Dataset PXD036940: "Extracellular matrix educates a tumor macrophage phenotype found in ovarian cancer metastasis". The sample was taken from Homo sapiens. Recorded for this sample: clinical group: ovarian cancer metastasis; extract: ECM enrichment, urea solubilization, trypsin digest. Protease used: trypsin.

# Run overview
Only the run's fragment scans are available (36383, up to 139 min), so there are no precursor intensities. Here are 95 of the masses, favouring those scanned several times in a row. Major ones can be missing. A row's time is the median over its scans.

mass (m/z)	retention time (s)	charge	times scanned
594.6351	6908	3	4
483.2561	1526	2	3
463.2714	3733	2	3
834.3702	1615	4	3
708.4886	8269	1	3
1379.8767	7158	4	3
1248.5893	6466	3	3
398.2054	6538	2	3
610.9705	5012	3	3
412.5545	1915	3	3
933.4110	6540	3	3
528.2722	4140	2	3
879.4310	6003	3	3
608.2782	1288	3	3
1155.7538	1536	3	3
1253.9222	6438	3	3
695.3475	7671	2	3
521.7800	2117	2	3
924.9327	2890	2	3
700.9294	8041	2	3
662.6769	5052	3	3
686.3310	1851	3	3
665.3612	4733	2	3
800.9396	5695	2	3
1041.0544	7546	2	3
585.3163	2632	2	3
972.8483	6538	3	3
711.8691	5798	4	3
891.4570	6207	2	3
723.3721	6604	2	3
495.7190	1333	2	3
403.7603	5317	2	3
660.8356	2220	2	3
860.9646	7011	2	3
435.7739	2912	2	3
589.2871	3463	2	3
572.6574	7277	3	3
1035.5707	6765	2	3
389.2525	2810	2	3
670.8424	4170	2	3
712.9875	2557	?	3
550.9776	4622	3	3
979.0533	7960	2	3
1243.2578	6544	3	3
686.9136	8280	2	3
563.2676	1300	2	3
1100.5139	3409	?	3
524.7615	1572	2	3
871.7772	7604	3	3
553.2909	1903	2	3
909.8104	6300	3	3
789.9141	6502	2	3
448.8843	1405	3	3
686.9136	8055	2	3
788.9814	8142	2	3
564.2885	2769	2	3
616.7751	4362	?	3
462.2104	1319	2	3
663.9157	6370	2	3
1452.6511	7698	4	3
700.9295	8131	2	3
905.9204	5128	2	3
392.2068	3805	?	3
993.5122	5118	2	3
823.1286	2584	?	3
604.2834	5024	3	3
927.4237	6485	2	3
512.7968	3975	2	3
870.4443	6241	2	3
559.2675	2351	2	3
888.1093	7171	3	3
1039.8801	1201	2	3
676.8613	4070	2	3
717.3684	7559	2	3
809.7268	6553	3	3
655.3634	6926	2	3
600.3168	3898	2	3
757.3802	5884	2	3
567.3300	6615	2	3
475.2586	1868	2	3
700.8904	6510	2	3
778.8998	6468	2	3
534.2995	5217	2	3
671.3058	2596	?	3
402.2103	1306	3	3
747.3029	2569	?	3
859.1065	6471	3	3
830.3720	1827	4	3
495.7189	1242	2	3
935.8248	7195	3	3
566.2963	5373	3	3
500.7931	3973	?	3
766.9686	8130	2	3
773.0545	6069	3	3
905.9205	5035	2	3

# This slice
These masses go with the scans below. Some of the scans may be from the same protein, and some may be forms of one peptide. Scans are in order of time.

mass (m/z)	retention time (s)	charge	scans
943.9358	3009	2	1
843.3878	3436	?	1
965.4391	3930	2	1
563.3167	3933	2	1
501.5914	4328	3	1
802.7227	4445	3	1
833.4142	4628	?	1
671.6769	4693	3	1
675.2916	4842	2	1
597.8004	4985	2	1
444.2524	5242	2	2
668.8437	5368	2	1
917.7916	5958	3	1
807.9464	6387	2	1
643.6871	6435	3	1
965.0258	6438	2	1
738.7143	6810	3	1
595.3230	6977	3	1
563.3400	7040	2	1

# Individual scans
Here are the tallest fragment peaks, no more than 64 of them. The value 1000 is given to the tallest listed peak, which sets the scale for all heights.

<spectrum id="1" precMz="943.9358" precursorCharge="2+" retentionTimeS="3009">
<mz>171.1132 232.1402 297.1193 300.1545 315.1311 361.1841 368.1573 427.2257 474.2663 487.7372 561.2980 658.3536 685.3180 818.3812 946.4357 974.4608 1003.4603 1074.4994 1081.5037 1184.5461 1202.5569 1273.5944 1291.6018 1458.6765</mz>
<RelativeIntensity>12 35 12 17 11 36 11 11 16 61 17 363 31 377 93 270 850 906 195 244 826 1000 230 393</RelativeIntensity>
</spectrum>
Fragment matches:
  232.1402 y2
  361.1841 y3
  474.2663 y4
  561.2980 y5
  658.3536 y6
  818.3812 y7
  946.4357 y8
  1003.4603 y9
  1074.4994 y10
  1202.5569 y11
  1273.5944 y12
  1458.6765 y14
  171.1132 b2
  300.1545 b3
  685.3180 b7
  1184.5461 y11-H2O
  297.1193 int. EGQ-H2O
  315.1311 int. EGQ
Leading candidate: GLEEGQAQAGQC[Carbamidomethyl]PSLEGR 99%

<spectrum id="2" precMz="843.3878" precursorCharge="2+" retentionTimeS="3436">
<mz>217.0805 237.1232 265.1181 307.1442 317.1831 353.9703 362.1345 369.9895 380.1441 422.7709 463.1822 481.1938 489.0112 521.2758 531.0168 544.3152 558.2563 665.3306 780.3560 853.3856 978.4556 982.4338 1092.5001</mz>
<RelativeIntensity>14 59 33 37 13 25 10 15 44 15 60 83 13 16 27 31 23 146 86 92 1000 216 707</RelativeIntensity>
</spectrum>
Fragment matches:
  307.1442 y2
  521.2758 y4
  665.3306 y6
  780.3560 y7
  978.4556 y9
  1092.5001 y10
  265.1181 b2
  380.1441 b3
  481.1938 b4
  362.1345 b3-H2O
  463.1822 b4-H2O
  237.1232 a2
  217.0805 int. DT
Leading candidate: TYDTINPTDGSTIC[Carbamidomethyl]K 99%

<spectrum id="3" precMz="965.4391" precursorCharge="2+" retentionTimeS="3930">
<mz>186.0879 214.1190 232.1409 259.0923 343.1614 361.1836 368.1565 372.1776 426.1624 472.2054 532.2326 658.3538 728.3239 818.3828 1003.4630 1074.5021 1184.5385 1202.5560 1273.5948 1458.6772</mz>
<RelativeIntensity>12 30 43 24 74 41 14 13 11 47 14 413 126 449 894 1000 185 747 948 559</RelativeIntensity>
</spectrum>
Against scan 1, the neutral mass is about 43.01 Da heavier. Recurring here: that scan's y3, y6, y7, y9, y10, y11, y12 and y14. Shifted by that mass: scan 1's b2 to 214.1190, b3 to 343.1614, b7 to 728.3239.
Fragment matches:
  232.1409 y2
  361.1836 y3
  658.3538 y6
  818.3828 y7
  1003.4630 y9
  1074.5021 y10
  1202.5560 y11
  1273.5948 y12
  1458.6772 y14
  214.1190 b2
  343.1614 b3
  472.2054 b4
  728.3239 b7
  186.0879 int. GQ
  259.0923 int. EE
  372.1776 int. LEE
Leading candidate: [Carbamyl]-GLEEGQAQAGQC[Carbamidomethyl]PSLEGR 85%

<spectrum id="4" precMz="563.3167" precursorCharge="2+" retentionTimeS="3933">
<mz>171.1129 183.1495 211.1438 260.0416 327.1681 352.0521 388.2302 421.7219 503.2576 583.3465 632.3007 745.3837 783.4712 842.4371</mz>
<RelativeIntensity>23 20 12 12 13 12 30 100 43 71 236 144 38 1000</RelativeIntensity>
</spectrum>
Fragment matches:
  388.2302 y3
  503.2576 y4
  632.3007 y5
  745.3837 y6
  842.4371 y7
  421.7219 y7^2+
  171.1129 b2
  183.1495 int. IP-CO
  211.1438 int. IP
Leading candidate: VAIPIEDVNR 99%

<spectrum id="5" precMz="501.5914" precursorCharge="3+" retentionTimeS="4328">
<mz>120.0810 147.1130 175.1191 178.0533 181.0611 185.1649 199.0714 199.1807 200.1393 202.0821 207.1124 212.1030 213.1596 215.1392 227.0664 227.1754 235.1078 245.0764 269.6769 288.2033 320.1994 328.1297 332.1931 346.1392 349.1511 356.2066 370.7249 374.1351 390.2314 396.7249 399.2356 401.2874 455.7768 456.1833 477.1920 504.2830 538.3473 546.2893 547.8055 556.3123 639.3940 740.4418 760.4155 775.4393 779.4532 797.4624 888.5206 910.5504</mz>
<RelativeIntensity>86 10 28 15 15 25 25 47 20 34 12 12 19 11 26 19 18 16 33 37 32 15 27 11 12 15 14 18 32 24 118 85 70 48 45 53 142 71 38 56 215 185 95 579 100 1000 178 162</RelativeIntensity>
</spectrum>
Fragment matches:
  175.1191 y1
  288.2033 y2
  401.2874 y3
  538.3473 y4
  269.6769 y4^2+
  639.3940 y5
  320.1994 y5^2+
  740.4418 y6
  370.7249 y6^2+
  797.4624 y7
  399.2356 y7^2+
  910.5504 y8
  455.7768 y8^2+
  556.3123 y10^2+
  245.0764 b2
  779.4532 y7-H2O
  390.2314 y7-H2O^2+
  504.2830 y9-NH3^2+
  547.8055 y10-NH3^2+
  227.0664 b2-H2O
  374.1351 b3-H2O
  199.1807 int. LL-CO
  202.0821 int. SN
  207.1124 int. FS-CO
  227.1754 int. LL
  235.1078 int. FS
  349.1511 int. FSN
  120.0810 imm. F
Leading candidate: EDFSNLGTTHLLR 99%

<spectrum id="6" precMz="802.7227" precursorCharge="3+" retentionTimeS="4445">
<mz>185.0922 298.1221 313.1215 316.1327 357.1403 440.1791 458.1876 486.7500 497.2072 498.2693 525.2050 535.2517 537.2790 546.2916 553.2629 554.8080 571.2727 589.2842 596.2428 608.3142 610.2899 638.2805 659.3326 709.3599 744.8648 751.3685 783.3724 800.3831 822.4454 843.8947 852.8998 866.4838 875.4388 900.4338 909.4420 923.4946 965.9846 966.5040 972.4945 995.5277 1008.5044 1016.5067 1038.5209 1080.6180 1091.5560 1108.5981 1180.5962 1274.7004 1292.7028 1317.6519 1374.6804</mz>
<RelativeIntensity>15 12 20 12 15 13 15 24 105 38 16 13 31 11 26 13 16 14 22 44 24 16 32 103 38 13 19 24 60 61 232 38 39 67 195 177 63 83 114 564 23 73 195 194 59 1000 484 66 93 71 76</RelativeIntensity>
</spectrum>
Fragment matches:
  537.2790 y4
  608.3142 y5
  709.3599 y6
  822.4454 y7
  923.4946 y8
  1038.5209 y9
  1180.5962 y11
  1317.6519 y12
  659.3326 y12^2+
  1374.6804 y13
  744.8648 y14^2+
  852.8998 y16^2+
  909.4420 y17^2+
  965.9846 y18^2+
  1016.5067 y19^2+
  589.2842 b6
  1091.5560 y10-H2O
  800.3831 y15-H2O^2+
  843.8947 y16-H2O^2+
  357.1403 b4-H2O
  458.1876 b5-H2O
  571.2727 b6-H2O
  900.4338 b9-H2O
Leading candidate: GN[Deamidated]TTTLISENGHAADTLTATNFR 95%

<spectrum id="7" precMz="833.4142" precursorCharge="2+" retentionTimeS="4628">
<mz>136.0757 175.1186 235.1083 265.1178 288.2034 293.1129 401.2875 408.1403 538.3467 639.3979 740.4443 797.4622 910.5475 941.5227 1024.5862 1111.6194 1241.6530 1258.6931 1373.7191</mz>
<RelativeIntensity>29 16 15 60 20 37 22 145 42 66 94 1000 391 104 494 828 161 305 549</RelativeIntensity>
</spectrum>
Relative to scan 5, the neutral mass is about 163.06 Da heavier. Recurring here: that scan's y1, y2, y3, y4, y5, y6, y7 and y8. Shifted by that mass: scan 5's b2 to 408.1403 (b3 here).
Fragment matches:
  175.1186 y1
  288.2034 y2
  401.2875 y3
  538.3467 y4
  639.3979 y5
  740.4443 y6
  797.4622 y7
  910.5475 y8
  1024.5862 y9
  1111.6194 y10
  1258.6931 y11
  1373.7191 y12
  293.1129 b2
  408.1403 b3
  1241.6530 y11-NH3
  265.1178 a2
  235.1083 int. FS
  136.0757 imm. Y
Leading candidate: YEDFSNLGTTHLLR 99%

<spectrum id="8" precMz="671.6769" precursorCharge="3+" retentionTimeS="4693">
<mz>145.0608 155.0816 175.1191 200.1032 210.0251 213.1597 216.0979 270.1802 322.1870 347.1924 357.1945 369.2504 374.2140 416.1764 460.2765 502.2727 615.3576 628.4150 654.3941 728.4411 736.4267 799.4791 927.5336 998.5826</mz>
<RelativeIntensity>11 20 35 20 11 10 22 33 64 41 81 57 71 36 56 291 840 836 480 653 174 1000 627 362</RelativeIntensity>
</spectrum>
Fragment matches:
  175.1191 y1
  374.2140 y3
  502.2727 y4
  615.3576 y5
  728.4411 y6
  799.4791 y7
  927.5336 y8
  998.5826 y9
  155.0816 b2
  200.1032 int. AQ
  216.0979 int. SQ
  416.1764 int. SAQE
Leading candidate: GPMVSAQESQAQAILQQAR 99%

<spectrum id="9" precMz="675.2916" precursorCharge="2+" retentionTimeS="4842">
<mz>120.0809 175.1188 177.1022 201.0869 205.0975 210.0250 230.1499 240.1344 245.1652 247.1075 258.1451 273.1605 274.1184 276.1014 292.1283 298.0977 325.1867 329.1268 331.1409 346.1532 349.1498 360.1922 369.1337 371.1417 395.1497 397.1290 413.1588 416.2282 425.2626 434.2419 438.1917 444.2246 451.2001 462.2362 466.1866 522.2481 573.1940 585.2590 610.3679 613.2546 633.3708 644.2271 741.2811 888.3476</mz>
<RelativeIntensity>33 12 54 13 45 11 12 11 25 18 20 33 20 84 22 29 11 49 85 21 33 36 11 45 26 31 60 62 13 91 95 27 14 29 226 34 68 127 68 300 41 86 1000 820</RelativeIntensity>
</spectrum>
Fragment matches:
  276.1014 y2
  413.1588 y3
  573.1940 y4
  644.2271 y5
  741.2811 y6
  371.1417 y6^2+
  888.3476 y7
  205.0975 b2
  292.1283 b3
  349.1498 b4
  462.2362 b5
  395.1497 y3-H2O
  274.1184 b3-H2O
  331.1409 b4-H2O
  444.2246 b5-H2O
  177.1022 a2
  434.2419 a5
  240.1344 int. SGI-H2O
  258.1451 int. SGI
  298.0977 int. C[Carbamidomethyl]H
  329.1268 int. PAC[Carbamidomethyl]
  369.1337 int. AC[Carbamidomethyl]H
  466.1866 int. PAC[Carbamidomethyl]H
  120.0809 imm. F
Leading candidate: GFSGIFPAC[Carbamidomethyl]HPC[Carbamidomethyl] 99%

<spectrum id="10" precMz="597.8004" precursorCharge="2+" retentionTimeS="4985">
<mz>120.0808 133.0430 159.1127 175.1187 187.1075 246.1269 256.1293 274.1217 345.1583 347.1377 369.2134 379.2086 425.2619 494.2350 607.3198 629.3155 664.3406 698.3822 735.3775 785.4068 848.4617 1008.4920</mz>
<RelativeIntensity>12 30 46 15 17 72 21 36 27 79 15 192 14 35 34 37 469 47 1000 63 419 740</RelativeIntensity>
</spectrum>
Fragment matches:
  175.1187 y1
  379.2086 y3
  494.2350 y4
  607.3198 y5
  664.3406 y6
  735.3775 y7
  848.4617 y8
  1008.4920 y9
  187.1075 b2
  347.1377 b3
  159.1127 a2
  246.1269 int. C[Carbamidomethyl]L-CO
  274.1217 int. C[Carbamidomethyl]L
  345.1583 int. C[Carbamidomethyl]LA
  120.0808 imm. F
  133.0430 imm. C(cam)
Leading candidate: SVC[Carbamidomethyl]LAGLDGFR 99%

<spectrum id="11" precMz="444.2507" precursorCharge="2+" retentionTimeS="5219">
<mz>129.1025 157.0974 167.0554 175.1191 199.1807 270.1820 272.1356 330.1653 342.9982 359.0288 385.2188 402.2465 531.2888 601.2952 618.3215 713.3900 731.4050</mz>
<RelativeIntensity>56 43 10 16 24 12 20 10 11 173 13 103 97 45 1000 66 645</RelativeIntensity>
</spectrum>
Fragment matches:
  175.1191 y1
  402.2465 y3
  531.2888 y4
  618.3215 y5
  731.4050 y6
  157.0974 b1
  270.1820 b2
  713.3900 b6
  272.1356 y2-NH3
  385.2188 y3-NH3
  601.2952 y5-NH3
  129.1025 a1
  330.1653 int. ISE
Leading candidate: [Carbamyl]-IISEINR 85%

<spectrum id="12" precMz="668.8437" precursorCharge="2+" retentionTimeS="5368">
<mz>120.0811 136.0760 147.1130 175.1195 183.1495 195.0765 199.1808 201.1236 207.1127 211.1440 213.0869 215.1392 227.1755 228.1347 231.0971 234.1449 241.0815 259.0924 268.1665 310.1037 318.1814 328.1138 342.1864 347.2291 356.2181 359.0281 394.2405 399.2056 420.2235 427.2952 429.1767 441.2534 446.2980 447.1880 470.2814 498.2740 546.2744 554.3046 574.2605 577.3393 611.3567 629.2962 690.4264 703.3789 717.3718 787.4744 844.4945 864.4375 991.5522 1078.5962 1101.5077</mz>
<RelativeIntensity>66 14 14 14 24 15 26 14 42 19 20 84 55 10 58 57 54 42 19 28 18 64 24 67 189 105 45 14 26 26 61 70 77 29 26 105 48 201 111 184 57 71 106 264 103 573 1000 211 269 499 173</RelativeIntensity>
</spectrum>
Fragment matches:
  147.1130 y1
  234.1449 y2
  347.2291 y3
  446.2980 y4
  577.3393 y5
  690.4264 y6
  787.4744 y7
  394.2405 y7^2+
  844.4945 y8
  1078.5962 y10
  259.0924 b2
  241.0815 b2-H2O
  328.1138 b3-H2O
  231.0971 a2
  183.1495 int. PI-CO
  201.1236 int. IS
  211.1440 int. PI
  268.1665 int. GPI
  342.1864 int. PIM
  399.2056 int. GPIM
  441.2534 int. PIMV
  120.0811 imm. F
Leading candidate: EESFGPIMVISK 99%

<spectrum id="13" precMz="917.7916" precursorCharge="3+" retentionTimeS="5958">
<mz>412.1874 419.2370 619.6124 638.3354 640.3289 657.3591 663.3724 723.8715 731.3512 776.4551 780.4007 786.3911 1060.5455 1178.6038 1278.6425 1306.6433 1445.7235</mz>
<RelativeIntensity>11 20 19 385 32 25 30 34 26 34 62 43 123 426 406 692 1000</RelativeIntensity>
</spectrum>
Fragment matches:
  419.2370 y3
  663.3724 y5
  776.4551 y6
  1178.6038 y10
  638.3354 y11^2+
  1445.7235 y13
  780.4007 b8
  1306.6433 b14
  1278.6425 a14
Leading candidate: GP[Oxidation]P[Oxidation]GRP[Oxidation]GLP[Oxidation]GADGLP[Oxidation]GPP[Oxidation]GTMLMLPFR 35%; else GP[Oxidation]P[Oxidation]GRP[Oxidation]GLP[Oxidation]GADGLP[Oxidation]GPPGTM[Oxidation]LMLPFR 5%

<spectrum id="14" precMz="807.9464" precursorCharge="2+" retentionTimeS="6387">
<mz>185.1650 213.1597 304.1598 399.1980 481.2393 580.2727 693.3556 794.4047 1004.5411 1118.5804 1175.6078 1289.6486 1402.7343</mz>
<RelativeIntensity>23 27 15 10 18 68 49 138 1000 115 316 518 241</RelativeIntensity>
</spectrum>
Fragment matches:
  304.1598 y2
  580.2727 y4
  693.3556 y5
  794.4047 y6
  1004.5411 y8
  1118.5804 y9
  1175.6078 y10
  1289.6486 y11
  1402.7343 y12
  213.1597 b2
  185.1650 a2
  399.1980 int. INGN
Leading candidate: LVINGNPITIFQ[Deamidated]ER 98%

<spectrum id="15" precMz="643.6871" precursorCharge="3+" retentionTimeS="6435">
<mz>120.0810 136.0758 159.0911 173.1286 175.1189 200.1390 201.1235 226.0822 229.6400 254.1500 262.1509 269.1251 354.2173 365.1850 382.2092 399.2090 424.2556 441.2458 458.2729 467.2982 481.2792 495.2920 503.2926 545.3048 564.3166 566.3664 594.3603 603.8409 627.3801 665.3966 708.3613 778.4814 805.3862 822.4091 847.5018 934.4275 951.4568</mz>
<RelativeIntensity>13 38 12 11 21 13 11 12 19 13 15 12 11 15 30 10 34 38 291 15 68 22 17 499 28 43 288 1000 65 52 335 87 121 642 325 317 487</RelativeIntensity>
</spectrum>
Fragment matches:
  175.1189 y1
  262.1509 y2
  458.2729 y4
  229.6400 y4^2+
  545.3048 y5
  708.3613 y6
  822.4091 y7
  951.4568 y8
  382.2092 b4
  495.2920 b5
  594.3603 b6
  778.4814 b8
  441.2458 y4-NH3
  805.3862 y7-NH3
  934.4275 y8-NH3
  365.1850 b4-NH3
  847.5018 b9-H2O
  467.2982 a5
  566.3664 a6
  173.1286 int. SL-CO
  201.1235 int. SL
  269.1251 int. PNG
  481.2792 int. PNGLV
  136.0758 imm. Y
Leading candidate: LPNGLVIASLENYSPVSR 99%

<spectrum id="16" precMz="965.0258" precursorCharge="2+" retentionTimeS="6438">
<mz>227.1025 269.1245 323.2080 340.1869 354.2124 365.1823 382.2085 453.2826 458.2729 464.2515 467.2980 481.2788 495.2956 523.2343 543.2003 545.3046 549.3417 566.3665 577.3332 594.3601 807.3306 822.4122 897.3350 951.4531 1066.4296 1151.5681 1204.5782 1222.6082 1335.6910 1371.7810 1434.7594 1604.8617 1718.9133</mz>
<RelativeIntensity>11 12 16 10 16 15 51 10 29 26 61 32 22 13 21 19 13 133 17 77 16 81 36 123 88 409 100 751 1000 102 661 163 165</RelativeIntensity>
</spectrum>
The same neutral mass as scan 15, in a different charge state and at about the same time. Recurring here: that scan's b4, b5, b6, y4, y5, y7 and y8.
Fragment matches:
  458.2729 y4
  545.3046 y5
  822.4122 y7
  951.4531 y8
  1151.5681 y10
  1222.6082 y11
  1335.6910 y12
  1434.7594 y13
  1604.8617 y15
  1718.9133 y16
  382.2085 b4
  495.2956 b5
  594.3601 b6
  365.1823 b4-NH3
  577.3332 b6-NH3
  354.2124 a4
  467.2980 a5
  566.3665 a6
  269.1245 int. PNG
  481.2788 int. PNGLV
Leading candidate: LPNGLVIASLENYSPVSR 99%

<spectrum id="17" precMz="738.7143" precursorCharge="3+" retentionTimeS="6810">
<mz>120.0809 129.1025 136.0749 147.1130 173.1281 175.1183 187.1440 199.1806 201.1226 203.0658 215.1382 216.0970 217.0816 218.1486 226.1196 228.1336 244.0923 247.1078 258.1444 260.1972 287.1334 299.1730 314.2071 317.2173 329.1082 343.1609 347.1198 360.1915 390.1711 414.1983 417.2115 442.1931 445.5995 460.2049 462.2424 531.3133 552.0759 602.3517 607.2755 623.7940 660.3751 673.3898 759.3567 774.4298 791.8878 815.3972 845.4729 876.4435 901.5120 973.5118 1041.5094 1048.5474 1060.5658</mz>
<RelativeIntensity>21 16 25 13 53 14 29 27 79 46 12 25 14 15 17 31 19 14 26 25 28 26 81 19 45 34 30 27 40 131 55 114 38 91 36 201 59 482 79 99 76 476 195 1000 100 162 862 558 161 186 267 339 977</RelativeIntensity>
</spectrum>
Fragment matches:
  147.1130 y1
  260.1972 y2
  531.3133 y5
  602.3517 y6
  673.3898 y7
  774.4298 y8
  845.4729 y9
  1060.5658 y11
  203.0658 b2
  347.1198 b4
  460.2049 b5
  607.2755 b6
  129.1025 y1-H2O
  329.1082 b4-H2O
  442.1931 b5-H2O
  173.1281 int. IS-CO
  187.1440 int. TI-CO
  201.1226 int. IS
  215.1382 int. TI
  216.0970 int. SQ
  244.0923 int. AGD
  258.1444 int. SGL
  287.1334 int. SQA
  343.1609 int. AGDV
  120.0809 imm. F
  136.0749 imm. Y
Leading candidate: SDSGLFGIYTISQATAAGDVIK 99%

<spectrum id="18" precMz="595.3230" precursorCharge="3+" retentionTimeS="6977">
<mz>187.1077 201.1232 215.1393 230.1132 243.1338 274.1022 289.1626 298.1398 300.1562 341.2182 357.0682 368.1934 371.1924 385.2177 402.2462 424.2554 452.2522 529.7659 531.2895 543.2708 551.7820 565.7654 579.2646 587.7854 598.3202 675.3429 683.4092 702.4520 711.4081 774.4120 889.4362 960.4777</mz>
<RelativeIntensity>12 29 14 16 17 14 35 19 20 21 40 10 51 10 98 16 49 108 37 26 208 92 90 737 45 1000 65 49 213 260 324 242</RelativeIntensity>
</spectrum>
Fragment matches:
  289.1626 y3
  402.2462 y4
  531.2895 y5
  675.3429 y7
  774.4120 y8
  889.4362 y9
  960.4777 y10
  243.1338 b2
  371.1924 b3
  598.3202 b6
  711.4081 b7
  385.2177 y4-NH3
  215.1393 a2
  683.4092 a7
  187.1077 int. VS
  274.1022 int. SGE
  300.1562 int. LAN[Deamidated]
  341.2182 int. LGGL
Leading candidate: LEQLGGLLAN[Deamidated]VSGELGGR 90%

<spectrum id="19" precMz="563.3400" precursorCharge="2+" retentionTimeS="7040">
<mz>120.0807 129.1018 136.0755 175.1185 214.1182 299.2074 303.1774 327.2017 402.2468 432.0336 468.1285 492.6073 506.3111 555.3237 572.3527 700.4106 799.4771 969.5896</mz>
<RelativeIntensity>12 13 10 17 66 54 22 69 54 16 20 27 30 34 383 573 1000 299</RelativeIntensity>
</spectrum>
Fragment matches:
  175.1185 y1
  303.1774 y3
  402.2468 y4
  572.3527 y6
  700.4106 y7
  799.4771 y8
  969.5896 y10
  214.1182 b2
  327.2017 b3
  555.3237 y6-NH3
  129.1018 a1
  299.2074 a3
Leading candidate: [Carbamyl]-LGIVQGIVGAR 85%

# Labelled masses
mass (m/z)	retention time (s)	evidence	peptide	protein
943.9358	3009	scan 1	GLEEGQAQAGQC[Carbamidomethyl]PSLEGR	EMILIN1
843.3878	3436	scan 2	TYDTINPTDGSTIC[Carbamidomethyl]K	ALDH1L2
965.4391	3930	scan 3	[Carbamyl]-GLEEGQAQAGQC[Carbamidomethyl]PSLEGR	EMILIN1
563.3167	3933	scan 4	VAIPIEDVNR	DOCK1
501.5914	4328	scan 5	EDFSNLGTTHLLR	UQCRC2
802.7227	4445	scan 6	GN[Deamidated]TTTLISENGHAADTLTATNFR	LTBP1
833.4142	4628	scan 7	YEDFSNLGTTHLLR	UQCRC2
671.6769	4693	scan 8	GPMVSAQESQAQAILQQAR	COL5A1
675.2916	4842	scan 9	GFSGIFPAC[Carbamidomethyl]HPC[Carbamidomethyl]	LAMB2
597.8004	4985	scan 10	SVC[Carbamidomethyl]LAGLDGFR	EMILIN1
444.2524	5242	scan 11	[Carbamyl]-IISEINR	EMILIN1
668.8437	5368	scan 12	EESFGPIMVISK	ALDH1L2
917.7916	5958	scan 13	GP[Oxidation]P[Oxidation]GRP[Oxidation]GLP[Oxidation]GADGLP[Oxidation]GPP[Oxidation]GTMLMLPFR (only a guess)	COL5A1 (or a close relative), if the peptide is right
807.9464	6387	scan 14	LVINGNPITIFQ[Deamidated]ER	GAPDH
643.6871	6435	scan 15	LPNGLVIASLENYSPVSR	UQCRC2
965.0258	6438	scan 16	LPNGLVIASLENYSPVSR	UQCRC2
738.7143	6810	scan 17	SDSGLFGIYTISQATAAGDVIK	UQCRC2
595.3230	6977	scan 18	LEQLGGLLAN[Deamidated]VSGELGGR	EMILIN1
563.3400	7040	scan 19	[Carbamyl]-LGIVQGIVGAR	LAMB2

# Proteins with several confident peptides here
- Scans 1, 3, 10, 11 and 18: 4 peptides of EMILIN-1 (EMILIN1, Q9Y6C2). These scans cover residues 303-313, 446-463, 685-691 and 709-726 of its 1016 residues.
- Scans 2 and 12: 2 peptides of Mitochondrial 10-formyltetrahydrofolate dehydrogenase (ALDH1L2, Q3SY69). These scans cover residues 459-473 and 824-835 of its 923 residues.
- Scans 5, 7, 15, 16 and 17: 4 peptides of Cytochrome b-c1 complex subunit 2, mitochondrial (UQCRC2, P22695). These scans cover residues 43-60, 71-84 and 331-352 of its 453 residues.
- Scans 9 and 19: 2 peptides of Laminin subunit beta-2 (LAMB2, P55268). These scans cover residues 1179-1190 and 1238-1248 of its 1798 residues.